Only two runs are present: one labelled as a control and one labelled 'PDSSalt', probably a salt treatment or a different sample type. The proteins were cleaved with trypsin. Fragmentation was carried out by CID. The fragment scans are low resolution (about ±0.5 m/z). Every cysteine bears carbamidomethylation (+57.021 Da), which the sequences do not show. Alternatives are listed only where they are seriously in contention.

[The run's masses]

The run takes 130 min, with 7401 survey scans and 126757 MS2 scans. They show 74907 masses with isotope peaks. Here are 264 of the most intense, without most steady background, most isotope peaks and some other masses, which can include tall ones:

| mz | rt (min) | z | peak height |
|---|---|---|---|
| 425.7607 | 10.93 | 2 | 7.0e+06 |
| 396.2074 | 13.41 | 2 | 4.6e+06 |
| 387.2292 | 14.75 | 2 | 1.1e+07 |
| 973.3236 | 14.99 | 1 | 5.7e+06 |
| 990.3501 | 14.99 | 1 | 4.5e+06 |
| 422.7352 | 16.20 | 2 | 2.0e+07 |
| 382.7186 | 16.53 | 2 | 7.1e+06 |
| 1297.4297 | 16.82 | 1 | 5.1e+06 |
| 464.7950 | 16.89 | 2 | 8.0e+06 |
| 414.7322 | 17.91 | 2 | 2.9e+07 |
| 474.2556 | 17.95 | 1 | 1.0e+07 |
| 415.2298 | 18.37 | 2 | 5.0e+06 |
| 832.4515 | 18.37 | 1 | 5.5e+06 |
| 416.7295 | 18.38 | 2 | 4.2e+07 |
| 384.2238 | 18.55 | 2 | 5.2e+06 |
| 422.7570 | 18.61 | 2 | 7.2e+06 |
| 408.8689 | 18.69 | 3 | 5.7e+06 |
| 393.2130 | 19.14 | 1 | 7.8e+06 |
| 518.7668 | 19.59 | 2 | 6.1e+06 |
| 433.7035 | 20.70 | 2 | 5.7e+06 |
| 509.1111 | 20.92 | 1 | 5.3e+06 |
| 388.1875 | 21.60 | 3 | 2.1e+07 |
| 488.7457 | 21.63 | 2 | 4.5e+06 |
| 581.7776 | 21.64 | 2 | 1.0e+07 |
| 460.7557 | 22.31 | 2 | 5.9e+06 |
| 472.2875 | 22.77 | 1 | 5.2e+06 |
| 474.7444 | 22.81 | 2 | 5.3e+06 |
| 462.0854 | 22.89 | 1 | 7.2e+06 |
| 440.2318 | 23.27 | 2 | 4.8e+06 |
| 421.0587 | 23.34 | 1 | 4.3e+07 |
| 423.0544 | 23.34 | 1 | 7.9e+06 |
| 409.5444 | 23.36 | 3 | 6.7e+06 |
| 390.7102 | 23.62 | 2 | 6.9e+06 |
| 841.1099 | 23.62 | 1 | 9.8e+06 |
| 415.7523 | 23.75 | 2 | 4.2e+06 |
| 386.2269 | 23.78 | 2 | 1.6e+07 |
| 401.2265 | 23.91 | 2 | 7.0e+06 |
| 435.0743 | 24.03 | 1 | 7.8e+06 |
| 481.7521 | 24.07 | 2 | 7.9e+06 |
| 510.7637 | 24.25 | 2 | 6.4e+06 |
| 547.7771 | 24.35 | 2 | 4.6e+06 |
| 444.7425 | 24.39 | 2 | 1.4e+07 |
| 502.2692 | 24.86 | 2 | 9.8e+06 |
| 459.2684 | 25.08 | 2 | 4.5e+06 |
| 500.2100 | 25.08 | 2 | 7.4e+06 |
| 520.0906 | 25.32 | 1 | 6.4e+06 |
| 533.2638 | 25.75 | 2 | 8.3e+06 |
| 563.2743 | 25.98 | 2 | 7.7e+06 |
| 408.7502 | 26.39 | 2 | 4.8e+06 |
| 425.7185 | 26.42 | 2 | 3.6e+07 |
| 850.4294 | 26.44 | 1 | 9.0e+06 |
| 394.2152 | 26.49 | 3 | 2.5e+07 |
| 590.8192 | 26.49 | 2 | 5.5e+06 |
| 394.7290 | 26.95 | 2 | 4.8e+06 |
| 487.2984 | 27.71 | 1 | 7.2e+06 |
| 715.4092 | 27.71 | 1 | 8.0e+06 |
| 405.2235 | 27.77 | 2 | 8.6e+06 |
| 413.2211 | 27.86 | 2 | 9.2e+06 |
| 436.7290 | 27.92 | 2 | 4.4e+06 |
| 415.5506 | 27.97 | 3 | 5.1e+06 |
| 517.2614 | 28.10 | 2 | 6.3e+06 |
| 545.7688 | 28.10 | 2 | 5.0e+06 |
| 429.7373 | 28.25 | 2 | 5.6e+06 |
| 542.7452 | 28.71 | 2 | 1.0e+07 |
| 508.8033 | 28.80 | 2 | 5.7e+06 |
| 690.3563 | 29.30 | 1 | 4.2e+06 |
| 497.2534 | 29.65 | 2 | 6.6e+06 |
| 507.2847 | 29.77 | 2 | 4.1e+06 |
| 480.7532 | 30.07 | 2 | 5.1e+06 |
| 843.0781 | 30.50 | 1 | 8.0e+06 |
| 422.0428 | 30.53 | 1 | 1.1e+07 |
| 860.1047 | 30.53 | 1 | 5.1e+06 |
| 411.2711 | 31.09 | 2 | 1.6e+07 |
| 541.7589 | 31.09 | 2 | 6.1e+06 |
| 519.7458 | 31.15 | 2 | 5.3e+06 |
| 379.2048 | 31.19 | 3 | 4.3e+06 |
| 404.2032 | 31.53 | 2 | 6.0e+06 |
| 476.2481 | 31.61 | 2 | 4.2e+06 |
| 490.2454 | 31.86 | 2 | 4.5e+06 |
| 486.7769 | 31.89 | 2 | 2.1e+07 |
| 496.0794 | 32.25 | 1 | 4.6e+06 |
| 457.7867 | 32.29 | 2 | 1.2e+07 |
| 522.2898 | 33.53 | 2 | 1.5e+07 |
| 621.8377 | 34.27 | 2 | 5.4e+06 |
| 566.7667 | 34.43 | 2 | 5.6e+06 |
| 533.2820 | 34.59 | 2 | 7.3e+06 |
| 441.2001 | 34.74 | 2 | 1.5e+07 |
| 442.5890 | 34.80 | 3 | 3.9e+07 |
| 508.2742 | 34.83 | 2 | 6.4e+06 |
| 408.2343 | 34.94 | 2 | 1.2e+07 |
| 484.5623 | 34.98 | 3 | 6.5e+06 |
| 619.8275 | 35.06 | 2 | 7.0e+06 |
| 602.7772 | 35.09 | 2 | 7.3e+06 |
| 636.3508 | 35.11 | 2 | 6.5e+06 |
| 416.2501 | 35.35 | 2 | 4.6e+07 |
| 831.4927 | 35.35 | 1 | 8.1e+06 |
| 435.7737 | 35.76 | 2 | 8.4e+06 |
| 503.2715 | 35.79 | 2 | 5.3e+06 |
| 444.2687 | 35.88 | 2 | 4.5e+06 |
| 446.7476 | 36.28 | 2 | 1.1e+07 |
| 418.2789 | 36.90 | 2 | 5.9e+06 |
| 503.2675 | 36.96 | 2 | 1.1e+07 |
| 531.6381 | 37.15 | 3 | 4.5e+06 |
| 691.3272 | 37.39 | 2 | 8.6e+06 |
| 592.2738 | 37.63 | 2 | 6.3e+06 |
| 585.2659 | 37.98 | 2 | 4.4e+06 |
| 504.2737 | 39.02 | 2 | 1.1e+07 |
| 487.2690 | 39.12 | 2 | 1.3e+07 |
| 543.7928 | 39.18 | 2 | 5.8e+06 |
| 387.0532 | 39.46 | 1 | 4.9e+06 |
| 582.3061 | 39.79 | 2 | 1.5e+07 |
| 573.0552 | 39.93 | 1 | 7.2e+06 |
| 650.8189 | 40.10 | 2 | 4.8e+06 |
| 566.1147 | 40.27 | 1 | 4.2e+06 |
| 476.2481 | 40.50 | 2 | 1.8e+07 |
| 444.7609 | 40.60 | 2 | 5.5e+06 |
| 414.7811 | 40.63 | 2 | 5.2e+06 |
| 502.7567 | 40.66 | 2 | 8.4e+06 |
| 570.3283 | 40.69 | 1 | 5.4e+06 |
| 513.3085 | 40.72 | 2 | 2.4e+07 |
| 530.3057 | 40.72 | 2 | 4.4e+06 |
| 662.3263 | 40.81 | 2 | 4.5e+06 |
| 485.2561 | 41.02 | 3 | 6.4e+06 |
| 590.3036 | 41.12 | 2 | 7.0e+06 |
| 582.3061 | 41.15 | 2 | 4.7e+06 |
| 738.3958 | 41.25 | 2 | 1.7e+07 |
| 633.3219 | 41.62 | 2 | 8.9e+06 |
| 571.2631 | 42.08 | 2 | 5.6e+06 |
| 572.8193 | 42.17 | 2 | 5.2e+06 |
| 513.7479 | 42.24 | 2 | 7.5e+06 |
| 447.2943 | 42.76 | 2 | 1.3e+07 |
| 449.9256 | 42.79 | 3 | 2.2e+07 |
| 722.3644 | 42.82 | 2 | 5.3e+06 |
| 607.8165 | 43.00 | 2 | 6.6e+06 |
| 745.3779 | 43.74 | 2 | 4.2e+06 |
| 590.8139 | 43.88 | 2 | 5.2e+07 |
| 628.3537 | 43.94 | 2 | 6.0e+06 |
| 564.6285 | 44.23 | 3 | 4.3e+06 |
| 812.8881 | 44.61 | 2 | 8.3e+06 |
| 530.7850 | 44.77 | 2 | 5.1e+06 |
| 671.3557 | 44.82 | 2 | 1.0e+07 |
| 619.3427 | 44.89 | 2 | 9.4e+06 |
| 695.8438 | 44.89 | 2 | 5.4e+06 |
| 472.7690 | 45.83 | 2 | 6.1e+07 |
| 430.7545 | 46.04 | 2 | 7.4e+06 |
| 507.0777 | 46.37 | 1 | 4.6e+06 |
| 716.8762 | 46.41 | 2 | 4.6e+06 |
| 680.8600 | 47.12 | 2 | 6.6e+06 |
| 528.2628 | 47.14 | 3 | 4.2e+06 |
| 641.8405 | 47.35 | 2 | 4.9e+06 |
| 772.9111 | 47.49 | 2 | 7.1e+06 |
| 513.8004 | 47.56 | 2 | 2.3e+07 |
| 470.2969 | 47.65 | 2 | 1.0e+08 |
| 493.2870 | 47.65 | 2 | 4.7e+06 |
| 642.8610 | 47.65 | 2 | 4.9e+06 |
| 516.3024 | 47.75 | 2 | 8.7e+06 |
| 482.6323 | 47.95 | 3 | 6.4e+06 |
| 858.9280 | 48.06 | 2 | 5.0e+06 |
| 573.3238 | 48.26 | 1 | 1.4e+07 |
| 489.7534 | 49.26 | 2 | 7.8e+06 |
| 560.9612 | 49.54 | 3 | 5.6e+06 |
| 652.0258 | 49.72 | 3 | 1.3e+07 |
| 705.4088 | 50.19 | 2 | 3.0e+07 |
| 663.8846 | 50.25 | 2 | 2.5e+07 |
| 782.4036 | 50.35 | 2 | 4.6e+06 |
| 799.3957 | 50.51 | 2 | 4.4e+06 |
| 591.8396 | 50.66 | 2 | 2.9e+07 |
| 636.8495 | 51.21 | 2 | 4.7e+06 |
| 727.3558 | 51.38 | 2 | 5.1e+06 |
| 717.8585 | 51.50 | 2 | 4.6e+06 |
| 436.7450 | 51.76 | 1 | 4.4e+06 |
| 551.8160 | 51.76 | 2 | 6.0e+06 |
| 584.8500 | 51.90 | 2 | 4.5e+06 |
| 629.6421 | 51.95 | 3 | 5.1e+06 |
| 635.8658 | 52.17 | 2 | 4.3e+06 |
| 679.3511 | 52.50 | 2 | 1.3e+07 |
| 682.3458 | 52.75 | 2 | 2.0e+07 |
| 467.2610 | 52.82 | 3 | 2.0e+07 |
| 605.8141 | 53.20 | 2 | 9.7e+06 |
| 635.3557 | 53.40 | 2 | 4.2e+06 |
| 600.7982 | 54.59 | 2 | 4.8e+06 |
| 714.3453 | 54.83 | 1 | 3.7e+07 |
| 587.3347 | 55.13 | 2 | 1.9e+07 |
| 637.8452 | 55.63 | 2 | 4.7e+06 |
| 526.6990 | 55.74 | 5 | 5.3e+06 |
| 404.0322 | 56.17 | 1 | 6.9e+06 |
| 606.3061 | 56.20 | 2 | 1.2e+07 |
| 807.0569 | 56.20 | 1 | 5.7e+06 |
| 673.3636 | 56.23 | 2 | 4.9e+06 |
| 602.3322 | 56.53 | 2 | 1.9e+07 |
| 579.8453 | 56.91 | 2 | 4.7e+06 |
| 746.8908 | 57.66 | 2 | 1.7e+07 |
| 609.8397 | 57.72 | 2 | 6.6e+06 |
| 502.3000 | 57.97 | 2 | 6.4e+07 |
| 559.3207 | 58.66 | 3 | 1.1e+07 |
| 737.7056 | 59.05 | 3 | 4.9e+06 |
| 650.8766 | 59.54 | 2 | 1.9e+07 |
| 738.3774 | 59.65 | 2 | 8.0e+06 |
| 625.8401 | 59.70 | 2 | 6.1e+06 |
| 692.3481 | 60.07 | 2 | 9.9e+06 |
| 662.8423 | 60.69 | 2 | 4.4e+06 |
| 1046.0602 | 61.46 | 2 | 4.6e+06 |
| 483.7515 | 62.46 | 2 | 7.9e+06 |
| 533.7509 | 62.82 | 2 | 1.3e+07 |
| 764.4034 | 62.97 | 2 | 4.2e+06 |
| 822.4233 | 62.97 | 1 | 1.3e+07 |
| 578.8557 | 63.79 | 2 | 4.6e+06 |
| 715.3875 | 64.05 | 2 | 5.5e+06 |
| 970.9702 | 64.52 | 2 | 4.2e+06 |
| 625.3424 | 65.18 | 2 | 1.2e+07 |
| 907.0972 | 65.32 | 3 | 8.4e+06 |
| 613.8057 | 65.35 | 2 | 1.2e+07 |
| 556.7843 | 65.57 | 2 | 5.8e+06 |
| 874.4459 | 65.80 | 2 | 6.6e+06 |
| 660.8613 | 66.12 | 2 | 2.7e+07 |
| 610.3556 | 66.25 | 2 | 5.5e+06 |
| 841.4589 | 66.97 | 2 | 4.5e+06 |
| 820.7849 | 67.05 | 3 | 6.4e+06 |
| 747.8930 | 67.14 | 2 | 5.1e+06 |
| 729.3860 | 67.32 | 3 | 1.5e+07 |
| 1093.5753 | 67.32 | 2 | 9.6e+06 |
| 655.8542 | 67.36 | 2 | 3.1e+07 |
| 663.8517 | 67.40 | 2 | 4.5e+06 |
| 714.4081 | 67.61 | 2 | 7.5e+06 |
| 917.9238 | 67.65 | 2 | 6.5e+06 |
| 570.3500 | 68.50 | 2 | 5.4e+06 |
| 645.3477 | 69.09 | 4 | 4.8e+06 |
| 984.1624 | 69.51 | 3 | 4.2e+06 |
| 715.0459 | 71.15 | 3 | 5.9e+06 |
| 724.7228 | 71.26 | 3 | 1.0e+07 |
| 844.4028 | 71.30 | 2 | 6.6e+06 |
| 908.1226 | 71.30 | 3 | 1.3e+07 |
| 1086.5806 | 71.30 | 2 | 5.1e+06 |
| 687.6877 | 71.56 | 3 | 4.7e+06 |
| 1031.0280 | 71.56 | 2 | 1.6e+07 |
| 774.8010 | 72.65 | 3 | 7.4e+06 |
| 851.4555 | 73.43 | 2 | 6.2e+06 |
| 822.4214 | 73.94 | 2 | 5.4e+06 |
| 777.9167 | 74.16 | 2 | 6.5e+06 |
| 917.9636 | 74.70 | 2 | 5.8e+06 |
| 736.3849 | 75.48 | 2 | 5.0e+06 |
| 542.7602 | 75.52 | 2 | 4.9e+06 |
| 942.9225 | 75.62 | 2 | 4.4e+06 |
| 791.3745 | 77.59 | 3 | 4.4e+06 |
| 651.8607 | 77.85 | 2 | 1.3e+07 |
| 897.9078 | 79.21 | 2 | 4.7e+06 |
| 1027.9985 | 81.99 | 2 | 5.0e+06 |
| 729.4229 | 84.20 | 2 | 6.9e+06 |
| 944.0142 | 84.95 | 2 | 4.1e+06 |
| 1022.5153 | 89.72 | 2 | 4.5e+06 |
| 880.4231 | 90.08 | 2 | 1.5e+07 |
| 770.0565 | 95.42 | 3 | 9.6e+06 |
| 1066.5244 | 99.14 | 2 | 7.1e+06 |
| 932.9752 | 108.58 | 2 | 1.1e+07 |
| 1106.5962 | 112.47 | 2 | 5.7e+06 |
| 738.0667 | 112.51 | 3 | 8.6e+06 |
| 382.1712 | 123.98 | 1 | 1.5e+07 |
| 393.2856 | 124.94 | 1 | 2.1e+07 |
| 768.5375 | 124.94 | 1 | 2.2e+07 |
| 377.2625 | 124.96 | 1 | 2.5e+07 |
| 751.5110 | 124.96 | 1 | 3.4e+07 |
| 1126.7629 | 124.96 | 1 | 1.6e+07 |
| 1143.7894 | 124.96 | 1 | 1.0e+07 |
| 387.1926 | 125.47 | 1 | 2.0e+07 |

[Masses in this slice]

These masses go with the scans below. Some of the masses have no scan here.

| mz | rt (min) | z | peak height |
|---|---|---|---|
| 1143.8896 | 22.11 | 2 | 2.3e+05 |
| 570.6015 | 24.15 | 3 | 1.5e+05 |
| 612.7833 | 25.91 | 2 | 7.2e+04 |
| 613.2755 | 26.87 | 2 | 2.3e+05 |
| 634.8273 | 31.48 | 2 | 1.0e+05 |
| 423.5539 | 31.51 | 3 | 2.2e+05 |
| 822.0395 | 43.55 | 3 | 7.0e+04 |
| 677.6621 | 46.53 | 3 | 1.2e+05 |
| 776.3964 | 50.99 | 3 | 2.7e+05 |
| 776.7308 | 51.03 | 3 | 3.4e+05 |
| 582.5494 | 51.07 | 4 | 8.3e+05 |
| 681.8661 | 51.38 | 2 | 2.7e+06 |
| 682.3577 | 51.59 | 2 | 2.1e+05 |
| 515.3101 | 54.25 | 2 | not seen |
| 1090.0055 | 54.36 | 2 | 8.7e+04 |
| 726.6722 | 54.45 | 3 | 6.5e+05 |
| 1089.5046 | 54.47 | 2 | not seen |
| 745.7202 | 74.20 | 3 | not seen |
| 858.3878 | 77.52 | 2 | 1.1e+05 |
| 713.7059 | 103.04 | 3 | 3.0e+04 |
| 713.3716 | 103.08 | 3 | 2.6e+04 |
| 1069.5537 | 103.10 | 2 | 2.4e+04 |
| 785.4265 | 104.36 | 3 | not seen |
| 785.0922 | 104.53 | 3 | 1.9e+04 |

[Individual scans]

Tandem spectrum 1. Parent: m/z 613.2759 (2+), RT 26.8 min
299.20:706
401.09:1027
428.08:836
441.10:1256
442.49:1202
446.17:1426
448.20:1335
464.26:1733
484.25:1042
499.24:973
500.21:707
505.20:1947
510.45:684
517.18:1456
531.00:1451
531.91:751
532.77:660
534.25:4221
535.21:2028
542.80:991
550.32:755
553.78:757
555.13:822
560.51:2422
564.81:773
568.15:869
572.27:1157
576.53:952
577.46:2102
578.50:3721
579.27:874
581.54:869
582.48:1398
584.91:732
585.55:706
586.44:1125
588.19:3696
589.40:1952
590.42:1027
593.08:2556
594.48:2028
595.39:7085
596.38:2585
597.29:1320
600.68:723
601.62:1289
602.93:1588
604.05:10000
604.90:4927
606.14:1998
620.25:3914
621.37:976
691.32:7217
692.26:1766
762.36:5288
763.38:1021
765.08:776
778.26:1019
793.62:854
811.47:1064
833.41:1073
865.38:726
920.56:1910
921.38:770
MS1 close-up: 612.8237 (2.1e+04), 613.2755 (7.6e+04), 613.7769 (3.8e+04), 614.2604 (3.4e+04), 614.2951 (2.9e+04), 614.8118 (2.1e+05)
Interpretation: SAFSAAAN[+0.9840]GSADR (confident)
Annotated peaks: b5-H2O 446.17, y4 448.20, b5 464.26, y5 505.20, b6-H2O 517.18, y11²⁺ 534.25, b7-H2O 588.19, precursor-H2O²⁺ 604.05, y6 620.25, y6 isotope 621.37, y7 691.32, y7 isotope 692.26, y8 762.36, y8 isotope 763.38, b9 778.26, y9 833.41, b10 865.38

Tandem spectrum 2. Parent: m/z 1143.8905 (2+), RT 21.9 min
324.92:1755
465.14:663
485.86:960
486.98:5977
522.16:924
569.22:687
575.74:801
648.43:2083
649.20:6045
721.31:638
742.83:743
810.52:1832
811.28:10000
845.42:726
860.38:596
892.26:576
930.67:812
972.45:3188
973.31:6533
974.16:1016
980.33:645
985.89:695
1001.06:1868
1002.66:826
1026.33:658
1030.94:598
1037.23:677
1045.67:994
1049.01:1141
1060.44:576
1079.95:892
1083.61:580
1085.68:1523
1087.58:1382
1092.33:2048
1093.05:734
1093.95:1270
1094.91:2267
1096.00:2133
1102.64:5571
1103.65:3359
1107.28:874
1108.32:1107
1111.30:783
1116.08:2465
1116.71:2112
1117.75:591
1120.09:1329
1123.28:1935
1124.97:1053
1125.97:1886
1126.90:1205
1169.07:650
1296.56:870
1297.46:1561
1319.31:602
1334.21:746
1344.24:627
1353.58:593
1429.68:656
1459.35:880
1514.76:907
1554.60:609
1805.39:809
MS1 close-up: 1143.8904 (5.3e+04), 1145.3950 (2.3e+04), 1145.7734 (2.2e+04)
Interpretation: [+42.0106]-DMNGANQGCGEDCDAEGCER (tentative)
Annotated peaks: y11²⁺ 649.20, y6 721.31, b9-H2O 972.45, b9-NH3 973.31, b9-NH3 isotope 974.16, y9 1111.30, y11 1297.46, b17-H2O 1805.39

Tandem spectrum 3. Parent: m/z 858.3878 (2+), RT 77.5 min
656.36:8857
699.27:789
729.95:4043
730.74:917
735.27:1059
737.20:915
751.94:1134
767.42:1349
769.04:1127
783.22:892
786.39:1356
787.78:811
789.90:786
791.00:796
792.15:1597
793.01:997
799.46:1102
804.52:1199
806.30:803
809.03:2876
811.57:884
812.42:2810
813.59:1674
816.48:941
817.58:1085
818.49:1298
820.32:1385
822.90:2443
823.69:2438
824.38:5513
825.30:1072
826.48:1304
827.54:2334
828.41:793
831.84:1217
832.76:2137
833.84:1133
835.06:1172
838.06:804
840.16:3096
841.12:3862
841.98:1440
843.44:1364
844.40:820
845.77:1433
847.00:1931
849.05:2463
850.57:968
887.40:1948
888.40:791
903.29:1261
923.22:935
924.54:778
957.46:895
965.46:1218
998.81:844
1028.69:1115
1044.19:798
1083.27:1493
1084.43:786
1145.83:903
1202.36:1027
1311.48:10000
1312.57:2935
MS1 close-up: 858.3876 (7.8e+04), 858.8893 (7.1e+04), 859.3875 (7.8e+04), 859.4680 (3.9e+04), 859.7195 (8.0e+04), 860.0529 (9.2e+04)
Interpretation: GSLFPMCGMNLAFDR (confident)
Annotated peaks: y11²⁺ 656.36, y12²⁺ 729.95, y6 735.27, y13²⁺ 786.39, y11 1311.48, y11 isotope 1312.57

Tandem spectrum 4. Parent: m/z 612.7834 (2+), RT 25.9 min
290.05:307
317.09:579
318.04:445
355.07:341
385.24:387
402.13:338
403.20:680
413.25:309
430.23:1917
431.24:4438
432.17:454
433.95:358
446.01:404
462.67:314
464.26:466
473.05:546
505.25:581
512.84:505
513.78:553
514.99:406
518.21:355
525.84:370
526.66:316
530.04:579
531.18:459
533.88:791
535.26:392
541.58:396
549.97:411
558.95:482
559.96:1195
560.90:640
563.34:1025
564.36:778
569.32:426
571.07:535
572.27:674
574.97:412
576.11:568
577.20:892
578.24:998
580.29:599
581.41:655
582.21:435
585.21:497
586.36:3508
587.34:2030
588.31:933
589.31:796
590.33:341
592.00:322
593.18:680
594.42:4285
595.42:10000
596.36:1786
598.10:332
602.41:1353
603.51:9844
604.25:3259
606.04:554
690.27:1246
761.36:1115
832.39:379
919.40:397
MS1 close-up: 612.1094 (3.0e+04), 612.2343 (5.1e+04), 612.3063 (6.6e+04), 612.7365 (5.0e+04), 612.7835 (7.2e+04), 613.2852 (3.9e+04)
Interpretation: SAFSAAANGSADR (confident)
Annotated peaks: y2 290.05, y4-H2O 430.23, y4-NH3 431.24, y4-NH3 isotope 432.17, b5 464.26, y5 505.25, b6 535.26, a7 578.24, precursor-H2O²⁺ 603.51, y7 690.27, y8 761.36, y9 832.39, y10 919.40

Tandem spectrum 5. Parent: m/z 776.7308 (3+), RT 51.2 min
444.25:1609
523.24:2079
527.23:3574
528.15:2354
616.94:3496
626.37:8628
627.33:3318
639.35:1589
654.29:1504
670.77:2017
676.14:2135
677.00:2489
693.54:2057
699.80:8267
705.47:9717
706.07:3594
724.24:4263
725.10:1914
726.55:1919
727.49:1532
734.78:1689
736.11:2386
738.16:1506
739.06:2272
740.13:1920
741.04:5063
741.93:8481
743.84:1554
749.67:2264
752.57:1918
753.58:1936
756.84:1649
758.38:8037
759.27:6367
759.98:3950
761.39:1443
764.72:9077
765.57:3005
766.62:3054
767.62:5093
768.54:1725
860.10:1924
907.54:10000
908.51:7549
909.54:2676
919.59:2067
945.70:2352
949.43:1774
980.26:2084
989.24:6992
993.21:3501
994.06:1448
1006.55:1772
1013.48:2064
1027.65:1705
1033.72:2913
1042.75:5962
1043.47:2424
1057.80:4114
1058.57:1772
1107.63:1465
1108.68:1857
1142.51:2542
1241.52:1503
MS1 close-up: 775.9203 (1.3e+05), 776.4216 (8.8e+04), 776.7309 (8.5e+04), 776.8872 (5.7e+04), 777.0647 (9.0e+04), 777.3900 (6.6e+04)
Interpretation: NVHSNTGIFGIHTSTEAAFVPK as its M+1 isotope (confident)
Annotated peaks: b15³⁺ 523.24, b12²⁺ 639.35, y20³⁺ 705.47, y7 761.39, b18²⁺ 919.59, y18²⁺ 945.70, y9 949.43, y19²⁺ 989.24, b19²⁺ 993.21, b10 1027.65, b20²⁺ 1042.75, y20²⁺ 1057.80

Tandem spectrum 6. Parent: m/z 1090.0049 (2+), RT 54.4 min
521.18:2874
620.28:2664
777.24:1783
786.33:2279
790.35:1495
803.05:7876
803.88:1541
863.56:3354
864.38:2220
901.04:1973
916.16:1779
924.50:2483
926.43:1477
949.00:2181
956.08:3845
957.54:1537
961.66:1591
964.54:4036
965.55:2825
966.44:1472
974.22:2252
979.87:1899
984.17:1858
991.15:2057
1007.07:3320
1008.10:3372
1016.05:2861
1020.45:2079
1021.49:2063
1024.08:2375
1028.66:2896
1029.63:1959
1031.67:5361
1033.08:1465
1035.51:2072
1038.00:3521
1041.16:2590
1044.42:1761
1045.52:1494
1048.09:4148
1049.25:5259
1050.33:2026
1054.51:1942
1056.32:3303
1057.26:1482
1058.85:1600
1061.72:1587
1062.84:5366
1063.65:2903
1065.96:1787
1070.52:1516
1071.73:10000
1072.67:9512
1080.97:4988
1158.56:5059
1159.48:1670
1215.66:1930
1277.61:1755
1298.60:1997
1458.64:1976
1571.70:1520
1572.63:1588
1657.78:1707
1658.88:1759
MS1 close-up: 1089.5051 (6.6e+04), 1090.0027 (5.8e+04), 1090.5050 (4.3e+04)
Interpretation: YTIGGDLGGGEGHTGWVSCVR as its M+1 isotope (confident)
Annotated peaks: y4 521.18, y5 620.28, b8 777.24, y15²⁺ 786.33, y7 863.56, y7 isotope 864.38, y18²⁺ 901.04, y19²⁺ 957.54, y8 964.54, y8 isotope 965.55, y20²⁺ 1008.10, b11 1020.45, precursor-H2O²⁺ 1080.97, y10 1158.56, y10 isotope 1159.48, y14 1458.64, y15 1571.70, y15 isotope 1572.63, b17 1657.78, b17 isotope 1658.88

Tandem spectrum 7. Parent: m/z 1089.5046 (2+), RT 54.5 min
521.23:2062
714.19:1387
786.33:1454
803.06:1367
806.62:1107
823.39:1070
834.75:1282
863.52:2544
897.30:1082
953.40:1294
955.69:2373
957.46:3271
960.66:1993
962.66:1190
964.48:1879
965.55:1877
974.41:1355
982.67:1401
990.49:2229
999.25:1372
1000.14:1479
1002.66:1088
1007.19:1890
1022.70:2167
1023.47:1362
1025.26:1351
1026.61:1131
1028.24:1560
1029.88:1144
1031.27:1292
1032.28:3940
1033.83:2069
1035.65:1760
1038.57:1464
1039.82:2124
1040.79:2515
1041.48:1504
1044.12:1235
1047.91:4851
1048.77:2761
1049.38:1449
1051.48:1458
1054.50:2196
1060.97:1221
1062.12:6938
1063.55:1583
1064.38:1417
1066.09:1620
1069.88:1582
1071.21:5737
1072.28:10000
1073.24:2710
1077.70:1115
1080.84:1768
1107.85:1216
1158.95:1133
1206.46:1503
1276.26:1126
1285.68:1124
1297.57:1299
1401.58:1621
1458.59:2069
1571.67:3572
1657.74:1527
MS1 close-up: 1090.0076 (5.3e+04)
Interpretation: YTIGGDLGGGEGHTGWVSCVR (confident)
Annotated peaks: y4 521.23, y15²⁺ 786.33, y7 or y17-H2O²⁺ 863.52, y19²⁺ 957.46, y8 964.48, b14-H2O 1297.57, y13 1401.58, y14 1458.59, y15 1571.67, b17 1657.74

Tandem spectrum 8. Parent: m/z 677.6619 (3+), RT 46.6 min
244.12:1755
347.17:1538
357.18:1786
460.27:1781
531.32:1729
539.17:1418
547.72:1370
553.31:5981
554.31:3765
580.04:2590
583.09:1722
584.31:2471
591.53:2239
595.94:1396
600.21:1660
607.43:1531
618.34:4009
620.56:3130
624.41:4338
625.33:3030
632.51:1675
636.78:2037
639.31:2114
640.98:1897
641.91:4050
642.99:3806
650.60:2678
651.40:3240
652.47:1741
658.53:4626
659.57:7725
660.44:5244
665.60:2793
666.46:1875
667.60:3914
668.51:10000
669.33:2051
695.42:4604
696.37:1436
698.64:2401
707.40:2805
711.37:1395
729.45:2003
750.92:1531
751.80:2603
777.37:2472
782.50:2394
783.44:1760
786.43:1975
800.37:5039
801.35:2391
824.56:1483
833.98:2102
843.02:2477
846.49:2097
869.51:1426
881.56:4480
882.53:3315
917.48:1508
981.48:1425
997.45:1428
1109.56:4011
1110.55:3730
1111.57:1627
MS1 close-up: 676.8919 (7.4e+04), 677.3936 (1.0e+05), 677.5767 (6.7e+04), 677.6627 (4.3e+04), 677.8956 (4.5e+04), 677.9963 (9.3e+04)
Interpretation: VHAACGATVSCADISALATR (confident)
Annotated peaks: y3 347.17, y4 460.27, y5 531.32, b5 or y10²⁺ 539.17, y11²⁺ 583.09, b12-H2O²⁺ 584.31, y6 618.34, y12²⁺ 632.51, b13-H2O²⁺ 641.91, b14²⁺ 707.40, b15²⁺ 750.92, b16-H2O²⁺ 777.37, b16²⁺ 786.43, b17-H2O²⁺ 833.98, b17²⁺ 843.02, y8 846.49, b18-H2O²⁺ 869.51, y9 917.48

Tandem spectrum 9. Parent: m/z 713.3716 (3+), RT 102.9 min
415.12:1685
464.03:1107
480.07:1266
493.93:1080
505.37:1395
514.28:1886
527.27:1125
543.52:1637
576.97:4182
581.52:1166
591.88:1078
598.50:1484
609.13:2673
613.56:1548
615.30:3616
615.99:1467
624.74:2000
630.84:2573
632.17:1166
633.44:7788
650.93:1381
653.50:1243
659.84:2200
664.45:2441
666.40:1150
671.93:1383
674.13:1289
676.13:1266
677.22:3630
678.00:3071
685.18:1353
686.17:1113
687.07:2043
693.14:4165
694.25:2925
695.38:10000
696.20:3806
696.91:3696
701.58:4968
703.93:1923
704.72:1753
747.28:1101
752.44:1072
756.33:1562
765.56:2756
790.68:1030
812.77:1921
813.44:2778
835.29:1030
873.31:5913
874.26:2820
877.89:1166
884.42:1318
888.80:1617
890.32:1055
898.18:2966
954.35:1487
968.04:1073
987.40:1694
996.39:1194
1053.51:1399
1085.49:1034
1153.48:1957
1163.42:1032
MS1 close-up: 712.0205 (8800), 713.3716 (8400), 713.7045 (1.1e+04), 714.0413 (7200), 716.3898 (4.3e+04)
Interpretation: DDIAVLQQAVVIYTEEFGK (confident)
Annotated peaks: b4 415.12, y4 480.07, y8²⁺ 493.93, b5 514.28, b10²⁺ 527.27, y9²⁺ 543.52, b11²⁺ 576.97, b12²⁺ 633.44, y13²⁺ or b14-H2O²⁺ 756.33, b14²⁺ 765.56, y7 873.31, y7 isotope 874.26, y16²⁺ 898.18, b9 or y17²⁺ 954.35, b17²⁺ 968.04, b10 1053.51, y9 1085.49

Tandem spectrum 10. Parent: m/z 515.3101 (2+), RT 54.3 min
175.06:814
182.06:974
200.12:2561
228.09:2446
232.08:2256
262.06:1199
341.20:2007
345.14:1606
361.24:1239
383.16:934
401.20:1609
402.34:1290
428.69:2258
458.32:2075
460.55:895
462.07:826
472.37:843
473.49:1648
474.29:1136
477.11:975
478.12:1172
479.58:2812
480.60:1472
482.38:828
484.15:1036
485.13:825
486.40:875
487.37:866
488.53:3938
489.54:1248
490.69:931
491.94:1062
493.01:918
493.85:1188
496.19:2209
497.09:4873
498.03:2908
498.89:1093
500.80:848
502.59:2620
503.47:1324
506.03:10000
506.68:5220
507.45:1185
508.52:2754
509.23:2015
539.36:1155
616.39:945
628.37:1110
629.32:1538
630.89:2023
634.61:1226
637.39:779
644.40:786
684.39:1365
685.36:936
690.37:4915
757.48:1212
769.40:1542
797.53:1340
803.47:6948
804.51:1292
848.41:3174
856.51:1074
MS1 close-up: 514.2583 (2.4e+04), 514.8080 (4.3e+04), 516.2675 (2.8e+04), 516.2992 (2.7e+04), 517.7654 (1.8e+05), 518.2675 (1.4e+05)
Interpretation: ATVELGILGR as its M+1 isotope (confident)
Annotated peaks: y1 175.06, y2 232.08, y3 345.14, b4-H2O 383.16, b4 401.20, y4 458.32, b5-H2O 496.19, precursor-H2O²⁺ 506.03, precursor-NH3²⁺ 506.68, y6 628.37, b7 684.39, y7 757.48, b8 797.53, y8 856.51

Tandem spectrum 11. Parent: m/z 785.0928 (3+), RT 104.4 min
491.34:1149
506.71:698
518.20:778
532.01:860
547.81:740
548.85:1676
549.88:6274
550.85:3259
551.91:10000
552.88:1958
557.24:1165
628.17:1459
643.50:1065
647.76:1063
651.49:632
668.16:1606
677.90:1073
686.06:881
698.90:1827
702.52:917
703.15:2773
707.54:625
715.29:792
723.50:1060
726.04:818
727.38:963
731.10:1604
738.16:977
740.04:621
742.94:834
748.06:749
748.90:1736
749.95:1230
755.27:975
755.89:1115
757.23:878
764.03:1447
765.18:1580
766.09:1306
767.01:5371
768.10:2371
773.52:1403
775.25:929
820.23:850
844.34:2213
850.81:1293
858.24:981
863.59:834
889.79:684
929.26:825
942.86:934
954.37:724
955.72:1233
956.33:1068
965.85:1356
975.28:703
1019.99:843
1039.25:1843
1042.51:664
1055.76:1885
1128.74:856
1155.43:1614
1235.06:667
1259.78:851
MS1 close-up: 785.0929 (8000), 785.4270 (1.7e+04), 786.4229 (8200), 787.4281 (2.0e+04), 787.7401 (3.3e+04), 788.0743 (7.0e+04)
Interpretation: FEGALPADQLILQIESALEAPK (confident)
Annotated peaks: b5 518.20, y5 557.24, y6 628.17, b7-H2O 668.16, b7 686.06, b13²⁺ 698.90, y7 715.29, b14²⁺ 755.27, y8 844.34, b16²⁺ 863.59, b17-H2O²⁺ 889.79, b9 929.26, b18²⁺ 955.72, y18²⁺ 975.28, b19²⁺ 1019.99, y20²⁺ 1039.25, b10 1042.51, b20²⁺ 1055.76, b11 1155.43

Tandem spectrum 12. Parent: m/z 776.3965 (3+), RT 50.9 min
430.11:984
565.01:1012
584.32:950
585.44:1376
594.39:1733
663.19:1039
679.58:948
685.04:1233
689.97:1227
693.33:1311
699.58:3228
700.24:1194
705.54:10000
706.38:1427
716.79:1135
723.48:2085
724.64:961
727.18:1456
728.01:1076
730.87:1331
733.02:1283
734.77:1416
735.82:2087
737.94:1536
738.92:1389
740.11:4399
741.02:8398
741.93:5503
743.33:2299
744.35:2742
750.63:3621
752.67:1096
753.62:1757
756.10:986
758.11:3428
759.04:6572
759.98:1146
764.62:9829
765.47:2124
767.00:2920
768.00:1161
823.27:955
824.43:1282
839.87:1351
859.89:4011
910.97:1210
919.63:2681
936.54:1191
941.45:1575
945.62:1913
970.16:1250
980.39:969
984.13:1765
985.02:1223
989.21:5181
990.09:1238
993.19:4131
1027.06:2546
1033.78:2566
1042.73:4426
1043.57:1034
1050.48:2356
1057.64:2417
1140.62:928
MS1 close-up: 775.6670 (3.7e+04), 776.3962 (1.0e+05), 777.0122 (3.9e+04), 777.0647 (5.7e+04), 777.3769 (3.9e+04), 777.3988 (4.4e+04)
Interpretation: NVHSNTGIFGIHTSTEAAFVPK (confident)
Annotated peaks: y11²⁺ 594.39, y13²⁺ 679.58, b13²⁺ 689.97, b7-NH3 693.33, y20³⁺ 705.54, b8 823.27, b18²⁺ 919.63, y18²⁺ 945.62, y19²⁺ 989.21, b19²⁺ 993.19, b20²⁺ 1042.73, y10 1050.48, y20²⁺ 1057.64, b11 1140.62

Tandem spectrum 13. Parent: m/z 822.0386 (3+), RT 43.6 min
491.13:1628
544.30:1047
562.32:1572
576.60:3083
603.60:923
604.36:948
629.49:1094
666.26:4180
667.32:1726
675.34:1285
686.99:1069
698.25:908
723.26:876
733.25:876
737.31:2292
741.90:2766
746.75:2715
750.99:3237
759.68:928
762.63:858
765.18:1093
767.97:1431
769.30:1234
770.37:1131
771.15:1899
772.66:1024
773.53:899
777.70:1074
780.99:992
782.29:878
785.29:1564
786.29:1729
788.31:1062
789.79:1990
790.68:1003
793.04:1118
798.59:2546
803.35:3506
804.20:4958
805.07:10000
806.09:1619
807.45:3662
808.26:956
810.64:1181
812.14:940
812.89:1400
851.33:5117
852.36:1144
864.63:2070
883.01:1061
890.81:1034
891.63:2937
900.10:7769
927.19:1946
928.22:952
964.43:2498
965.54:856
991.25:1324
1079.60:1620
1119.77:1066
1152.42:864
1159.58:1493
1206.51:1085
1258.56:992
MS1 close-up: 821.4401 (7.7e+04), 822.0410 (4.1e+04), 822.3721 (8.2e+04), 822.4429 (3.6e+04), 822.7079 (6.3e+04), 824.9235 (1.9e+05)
Interpretation: LSDSAGHSTESSVNQINAPFDCK (fairly confident)
Annotated peaks: y5 666.26, y5 isotope 667.32, b14²⁺ 686.99, y6 737.31, b15²⁺ 750.99, y14²⁺ 805.07, b16²⁺ 807.45, y7 851.33, y7 isotope 852.36, b17²⁺ 864.63, b18²⁺ 900.10, y8 964.43, y8 isotope 965.54, b21²⁺ 1079.60, b22²⁺ or b12 1159.58, y10 1206.51, b13 1258.56

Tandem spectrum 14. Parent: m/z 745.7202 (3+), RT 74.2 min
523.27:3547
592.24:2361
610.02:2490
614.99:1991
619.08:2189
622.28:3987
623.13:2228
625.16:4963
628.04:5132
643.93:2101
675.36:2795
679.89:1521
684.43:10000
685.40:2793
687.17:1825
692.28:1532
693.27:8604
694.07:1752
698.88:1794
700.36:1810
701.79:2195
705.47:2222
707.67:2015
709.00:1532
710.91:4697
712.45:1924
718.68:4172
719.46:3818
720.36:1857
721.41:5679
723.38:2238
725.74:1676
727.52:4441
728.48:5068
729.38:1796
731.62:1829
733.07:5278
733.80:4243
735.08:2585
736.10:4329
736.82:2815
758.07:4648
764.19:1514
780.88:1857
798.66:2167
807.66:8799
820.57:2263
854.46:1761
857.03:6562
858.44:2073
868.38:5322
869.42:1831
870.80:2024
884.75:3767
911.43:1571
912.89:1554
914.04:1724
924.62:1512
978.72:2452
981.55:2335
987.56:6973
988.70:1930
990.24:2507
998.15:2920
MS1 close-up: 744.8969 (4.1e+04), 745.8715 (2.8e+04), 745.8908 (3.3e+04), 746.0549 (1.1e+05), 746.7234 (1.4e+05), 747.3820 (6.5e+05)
Interpretation: SATEMDRPVPVAIFVVNFDK (confident)
Annotated peaks: y4 523.27, b11²⁺ 592.24, y5 622.28, y11²⁺ 625.16, b12²⁺ 628.04, b13²⁺ 684.43, y18³⁺ 693.27, y6 721.41, b14²⁺ 758.07, b15²⁺ 807.66, b16²⁺ 857.03, y15²⁺ 858.44, y7 868.38, y7 isotope 869.42, b17²⁺ 914.04, y8 981.55, b9 or b18²⁺ 987.56

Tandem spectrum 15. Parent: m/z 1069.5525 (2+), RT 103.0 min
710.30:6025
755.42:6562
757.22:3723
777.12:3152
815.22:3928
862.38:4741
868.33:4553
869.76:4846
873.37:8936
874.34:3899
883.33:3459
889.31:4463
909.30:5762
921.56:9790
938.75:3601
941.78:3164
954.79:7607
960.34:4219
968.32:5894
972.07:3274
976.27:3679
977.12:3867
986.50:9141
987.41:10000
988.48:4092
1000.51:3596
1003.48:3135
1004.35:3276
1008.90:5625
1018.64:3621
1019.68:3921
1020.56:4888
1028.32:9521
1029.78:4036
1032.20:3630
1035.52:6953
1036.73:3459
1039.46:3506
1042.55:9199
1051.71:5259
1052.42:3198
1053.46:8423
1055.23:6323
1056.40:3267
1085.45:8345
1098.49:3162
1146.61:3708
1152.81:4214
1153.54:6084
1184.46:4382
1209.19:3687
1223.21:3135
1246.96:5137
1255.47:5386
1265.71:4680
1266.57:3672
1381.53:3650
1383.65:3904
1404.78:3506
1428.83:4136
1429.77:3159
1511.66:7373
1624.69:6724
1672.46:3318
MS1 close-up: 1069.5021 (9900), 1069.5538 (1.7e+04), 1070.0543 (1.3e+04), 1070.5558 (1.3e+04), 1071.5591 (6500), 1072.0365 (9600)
The same neutral mass as scan 9, at another charge and at about the same time. The peaks in common include that scan's b10, y7 and y9.
Interpretation: DDIAVLQQAVVIYTEEFGK (confident)
Annotated peaks: y6 710.30, b7 755.42, y15²⁺ 862.38, y7 873.37, y7 isotope 874.34, b8 883.33, y8 986.50, b10 1053.46, y9 1085.45, y10 1184.46, y11 1255.47, b12 1265.71, b12 isotope 1266.57, y12 1383.65, b13 1428.83, b13 isotope 1429.77, y13 1511.66, y14 1624.69

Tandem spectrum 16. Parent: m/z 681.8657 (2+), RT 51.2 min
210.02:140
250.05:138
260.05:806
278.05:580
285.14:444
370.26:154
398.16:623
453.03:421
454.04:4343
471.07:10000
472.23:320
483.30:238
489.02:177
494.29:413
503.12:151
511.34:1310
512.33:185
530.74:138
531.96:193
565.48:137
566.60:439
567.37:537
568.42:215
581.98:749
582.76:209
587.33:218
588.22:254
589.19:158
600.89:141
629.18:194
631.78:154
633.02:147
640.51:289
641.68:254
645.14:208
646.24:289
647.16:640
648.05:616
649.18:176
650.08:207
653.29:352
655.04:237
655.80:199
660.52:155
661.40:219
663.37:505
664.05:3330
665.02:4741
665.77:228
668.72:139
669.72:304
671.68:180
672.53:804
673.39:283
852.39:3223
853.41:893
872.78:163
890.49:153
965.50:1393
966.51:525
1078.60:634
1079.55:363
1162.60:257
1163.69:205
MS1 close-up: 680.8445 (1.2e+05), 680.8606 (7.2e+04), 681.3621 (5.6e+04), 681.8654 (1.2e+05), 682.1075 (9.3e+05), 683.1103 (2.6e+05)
Interpretation: ANVILPSSAFSEK (confident)
Annotated peaks: b3 285.14, b4 398.16, b5-NH3 494.29, b5 511.34, b5 isotope 512.33, y12²⁺ 646.24, precursor-H2O²⁺ 672.53, y8 852.39, y9 965.50, y9 isotope 966.51, y10 1078.60, y10 isotope 1079.55

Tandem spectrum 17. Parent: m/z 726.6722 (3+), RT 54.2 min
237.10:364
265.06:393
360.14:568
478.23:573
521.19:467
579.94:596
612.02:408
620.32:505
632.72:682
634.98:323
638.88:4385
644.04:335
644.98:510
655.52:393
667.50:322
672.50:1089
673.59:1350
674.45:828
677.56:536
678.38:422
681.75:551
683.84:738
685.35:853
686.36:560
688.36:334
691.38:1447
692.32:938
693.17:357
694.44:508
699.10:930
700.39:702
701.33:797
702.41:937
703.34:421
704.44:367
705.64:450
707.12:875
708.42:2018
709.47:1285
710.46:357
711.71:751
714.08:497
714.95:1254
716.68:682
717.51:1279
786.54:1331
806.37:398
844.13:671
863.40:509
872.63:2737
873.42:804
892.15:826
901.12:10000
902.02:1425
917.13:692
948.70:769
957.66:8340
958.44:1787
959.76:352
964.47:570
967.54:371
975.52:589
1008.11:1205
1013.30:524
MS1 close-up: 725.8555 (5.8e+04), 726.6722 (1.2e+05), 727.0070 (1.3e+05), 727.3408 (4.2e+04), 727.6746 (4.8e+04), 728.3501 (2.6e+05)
The same neutral mass as scan 7, in a different charge state and at about the same time. Shared peaks include that scan's y4, y8, y15²⁺ and y19²⁺.
Interpretation: YTIGGDLGGGEGHTGWVSCVR (confident)
Annotated peaks: a2 237.10, b2 265.06, y4 521.19, y10²⁺ 579.94, y5 620.32, y19³⁺ 638.88, y13²⁺ 701.33, b7-H2O 702.41, b7-H2O isotope 703.34, y15²⁺ 786.54, y6 806.37, y16²⁺ 844.13, y17²⁺ 872.63, y18-H2O²⁺ 892.15, y18²⁺ 901.12, y19²⁺ 957.66, y8 964.47, y20²⁺ 1008.11

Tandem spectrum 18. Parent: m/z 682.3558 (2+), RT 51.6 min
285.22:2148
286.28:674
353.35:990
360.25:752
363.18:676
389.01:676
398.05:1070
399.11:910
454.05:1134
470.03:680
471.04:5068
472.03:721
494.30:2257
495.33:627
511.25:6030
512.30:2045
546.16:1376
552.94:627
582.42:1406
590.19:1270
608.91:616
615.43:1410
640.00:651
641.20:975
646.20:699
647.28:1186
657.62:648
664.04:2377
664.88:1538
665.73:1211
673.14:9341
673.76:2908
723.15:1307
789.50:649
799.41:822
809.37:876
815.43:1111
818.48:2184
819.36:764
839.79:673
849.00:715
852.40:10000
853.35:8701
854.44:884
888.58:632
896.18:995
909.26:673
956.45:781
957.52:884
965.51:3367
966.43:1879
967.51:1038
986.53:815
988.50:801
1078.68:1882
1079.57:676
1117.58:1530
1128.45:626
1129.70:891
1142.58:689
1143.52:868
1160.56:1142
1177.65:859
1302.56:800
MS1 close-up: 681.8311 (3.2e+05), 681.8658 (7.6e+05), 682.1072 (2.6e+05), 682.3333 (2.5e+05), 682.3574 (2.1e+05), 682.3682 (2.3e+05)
Relative to scan 16, this peptide measures about 0.98 Da heavier. Shared peaks include scan 16's y8, y9 and y10.
Interpretation: AN[+0.9840]VILPSSAFSEK (fairly confident)
Annotated peaks: y3 363.18, b5-H2O 494.30, precursor-H2O²⁺ 673.14, y8 852.40, y9 965.51, y9 isotope 966.43, y10 1078.68, y10 isotope 1079.57, y11-NH3 1160.56, y11 1177.65

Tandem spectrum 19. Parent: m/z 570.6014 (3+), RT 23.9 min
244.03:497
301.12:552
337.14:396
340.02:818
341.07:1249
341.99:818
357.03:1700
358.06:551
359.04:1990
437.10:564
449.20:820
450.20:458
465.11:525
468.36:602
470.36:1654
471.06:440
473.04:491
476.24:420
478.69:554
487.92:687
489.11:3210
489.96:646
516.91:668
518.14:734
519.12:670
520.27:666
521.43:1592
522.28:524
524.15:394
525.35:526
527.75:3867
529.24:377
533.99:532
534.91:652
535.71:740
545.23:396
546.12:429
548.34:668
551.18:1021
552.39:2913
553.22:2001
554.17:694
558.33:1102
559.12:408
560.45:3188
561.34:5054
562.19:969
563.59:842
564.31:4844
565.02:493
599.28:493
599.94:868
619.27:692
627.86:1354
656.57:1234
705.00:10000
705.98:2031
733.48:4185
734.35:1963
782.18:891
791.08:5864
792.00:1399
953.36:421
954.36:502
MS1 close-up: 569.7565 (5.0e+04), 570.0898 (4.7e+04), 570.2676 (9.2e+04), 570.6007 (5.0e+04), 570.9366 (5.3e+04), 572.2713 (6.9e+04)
Interpretation: GADGPGGAGGDLATAHQEK as its M+1 isotope (confident)
Annotated peaks: b3 244.03, b4 301.12, y8²⁺ 449.20, y15³⁺ 470.36, y17³⁺ 527.75, y11²⁺ 563.59, y12²⁺ 599.28, y13²⁺ 627.86, y14²⁺ 656.57, y15²⁺ 705.00, y16²⁺ 733.48, b18²⁺ or y17-H2O²⁺ 782.18, y17²⁺ 791.08

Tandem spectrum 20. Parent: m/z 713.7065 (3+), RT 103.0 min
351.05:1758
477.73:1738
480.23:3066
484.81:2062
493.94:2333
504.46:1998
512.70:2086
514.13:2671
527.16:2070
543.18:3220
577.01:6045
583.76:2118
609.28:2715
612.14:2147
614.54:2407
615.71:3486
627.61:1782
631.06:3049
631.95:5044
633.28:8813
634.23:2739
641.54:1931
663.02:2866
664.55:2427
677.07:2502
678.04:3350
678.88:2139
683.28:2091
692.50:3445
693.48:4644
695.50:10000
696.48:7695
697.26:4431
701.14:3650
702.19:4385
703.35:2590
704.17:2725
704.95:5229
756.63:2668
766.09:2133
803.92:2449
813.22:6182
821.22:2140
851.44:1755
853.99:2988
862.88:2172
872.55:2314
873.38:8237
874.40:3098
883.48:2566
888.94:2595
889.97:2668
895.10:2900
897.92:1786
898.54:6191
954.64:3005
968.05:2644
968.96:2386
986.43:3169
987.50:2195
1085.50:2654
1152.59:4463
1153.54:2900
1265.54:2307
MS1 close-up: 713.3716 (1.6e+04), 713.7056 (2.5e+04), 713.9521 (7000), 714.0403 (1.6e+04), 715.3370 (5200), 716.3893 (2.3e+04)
Interpretation: DDIAVLQQAVVIYTEEFGK as its M+1 isotope (confident)
Annotated peaks: y3 351.05, b9²⁺ 477.73, y4 480.23, y8²⁺ 493.94, b5 514.13, b10²⁺ 527.16, y9²⁺ 543.18, b11²⁺ 577.01, y5 609.28, b12²⁺ 633.28, y12²⁺ 692.50, y13²⁺ or b14-H2O²⁺ 756.63, y14-H2O²⁺ 803.92, y14²⁺ 813.22, y7 873.38, y7 isotope 874.40, b8 883.48, y16²⁺ 897.92, y17²⁺ 954.64, b17²⁺ 968.05, y8 986.43, y8 isotope 987.50, y9 1085.50, b11 1152.59, b11 isotope 1153.54

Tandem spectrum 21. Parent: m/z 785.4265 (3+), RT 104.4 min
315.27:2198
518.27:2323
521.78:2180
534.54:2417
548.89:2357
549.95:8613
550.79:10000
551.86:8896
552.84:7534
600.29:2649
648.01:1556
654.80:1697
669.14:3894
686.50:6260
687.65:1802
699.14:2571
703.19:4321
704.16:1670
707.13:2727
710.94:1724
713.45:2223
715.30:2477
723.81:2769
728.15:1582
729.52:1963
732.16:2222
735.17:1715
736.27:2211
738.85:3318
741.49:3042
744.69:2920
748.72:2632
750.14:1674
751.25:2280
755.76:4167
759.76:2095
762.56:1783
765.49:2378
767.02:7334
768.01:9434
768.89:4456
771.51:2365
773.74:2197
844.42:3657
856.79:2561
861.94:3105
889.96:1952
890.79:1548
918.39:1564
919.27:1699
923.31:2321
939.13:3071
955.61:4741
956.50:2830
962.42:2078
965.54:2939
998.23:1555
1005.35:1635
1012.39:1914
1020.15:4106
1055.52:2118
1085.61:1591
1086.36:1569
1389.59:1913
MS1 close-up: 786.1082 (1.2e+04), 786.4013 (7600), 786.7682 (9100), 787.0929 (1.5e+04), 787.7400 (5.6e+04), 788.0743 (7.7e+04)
Interpretation: FEGALPADQLILQIESALEAPK as its M+1 isotope (fairly confident)
Annotated peaks: y3 315.27, b5 518.27, y11²⁺ 600.29, b7 686.50, b7 isotope 687.65, b13²⁺ 699.14, y7 715.30, b14²⁺ 755.76, y8 844.42, b17-H2O²⁺ 889.96, y17²⁺ 918.39, b18²⁺ 955.61, b19²⁺ 1020.15, b20²⁺ 1055.52, y10 1085.61

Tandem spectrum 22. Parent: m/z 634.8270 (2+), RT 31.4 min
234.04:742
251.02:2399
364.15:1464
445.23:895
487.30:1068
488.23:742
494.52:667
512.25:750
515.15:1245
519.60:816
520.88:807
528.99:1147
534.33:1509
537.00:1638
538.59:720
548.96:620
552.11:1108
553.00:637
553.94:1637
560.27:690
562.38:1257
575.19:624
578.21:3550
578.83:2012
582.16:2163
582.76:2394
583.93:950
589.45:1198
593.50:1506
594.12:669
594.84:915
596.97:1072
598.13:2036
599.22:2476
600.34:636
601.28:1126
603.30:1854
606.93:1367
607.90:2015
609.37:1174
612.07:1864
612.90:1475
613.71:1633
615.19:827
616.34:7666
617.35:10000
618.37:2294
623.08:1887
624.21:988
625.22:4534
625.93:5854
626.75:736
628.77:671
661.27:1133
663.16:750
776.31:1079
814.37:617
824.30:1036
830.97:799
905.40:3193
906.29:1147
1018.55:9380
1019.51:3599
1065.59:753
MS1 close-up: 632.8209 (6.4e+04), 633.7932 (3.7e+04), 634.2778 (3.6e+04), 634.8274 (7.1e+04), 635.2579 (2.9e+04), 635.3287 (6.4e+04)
Interpretation: IHLEDTDIQGK (confident)
Annotated peaks: b2-NH3 234.04, b2 251.02, b3 364.15, y4 445.23, y5 560.27, y10²⁺ 578.21, precursor-H2O²⁺ 625.93, y6 661.27, y7 776.31, b7 824.30, y8 905.40, y8 isotope 906.29, y9 1018.55, y9 isotope 1019.51, b9 1065.59

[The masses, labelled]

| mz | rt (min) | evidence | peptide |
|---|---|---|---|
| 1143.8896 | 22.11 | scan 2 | [+42.0106]-DMNGANQGCGEDCDAEGCER (only a guess) |
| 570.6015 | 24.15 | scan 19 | GADGPGGAGGDLATAHQEK as its M+1 isotope |
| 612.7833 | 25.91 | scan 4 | SAFSAAANGSADR |
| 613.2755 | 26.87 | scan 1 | SAFSAAAN[+0.9840]GSADR |
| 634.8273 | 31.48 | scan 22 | IHLEDTDIQGK |
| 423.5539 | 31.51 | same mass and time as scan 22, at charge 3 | IHLEDTDIQGK |
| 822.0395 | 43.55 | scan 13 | LSDSAGHSTESSVNQINAPFDCK |
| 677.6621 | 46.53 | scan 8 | VHAACGATVSCADISALATR |
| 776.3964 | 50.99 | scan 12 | NVHSNTGIFGIHTSTEAAFVPK |
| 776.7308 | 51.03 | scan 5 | NVHSNTGIFGIHTSTEAAFVPK as its M+1 isotope |
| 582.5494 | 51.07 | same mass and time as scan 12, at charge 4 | NVHSNTGIFGIHTSTEAAFVPK |
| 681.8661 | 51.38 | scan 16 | ANVILPSSAFSEK |
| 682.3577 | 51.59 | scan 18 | AN[+0.9840]VILPSSAFSEK |
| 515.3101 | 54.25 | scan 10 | ATVELGILGR as its M+1 isotope |
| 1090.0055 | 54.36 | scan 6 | YTIGGDLGGGEGHTGWVSCVR as its M+1 isotope |
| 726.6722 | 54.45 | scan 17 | YTIGGDLGGGEGHTGWVSCVR |
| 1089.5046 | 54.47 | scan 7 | YTIGGDLGGGEGHTGWVSCVR |
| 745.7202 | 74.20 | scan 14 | SATEMDRPVPVAIFVVNFDK |
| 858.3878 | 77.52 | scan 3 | GSLFPMCGMNLAFDR |
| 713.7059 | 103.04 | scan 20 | DDIAVLQQAVVIYTEEFGK as its M+1 isotope |
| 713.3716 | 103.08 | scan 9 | DDIAVLQQAVVIYTEEFGK |
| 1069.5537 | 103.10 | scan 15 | DDIAVLQQAVVIYTEEFGK |
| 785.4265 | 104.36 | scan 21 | FEGALPADQLILQIESALEAPK as its M+1 isotope |
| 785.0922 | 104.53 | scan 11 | FEGALPADQLILQIESALEAPK |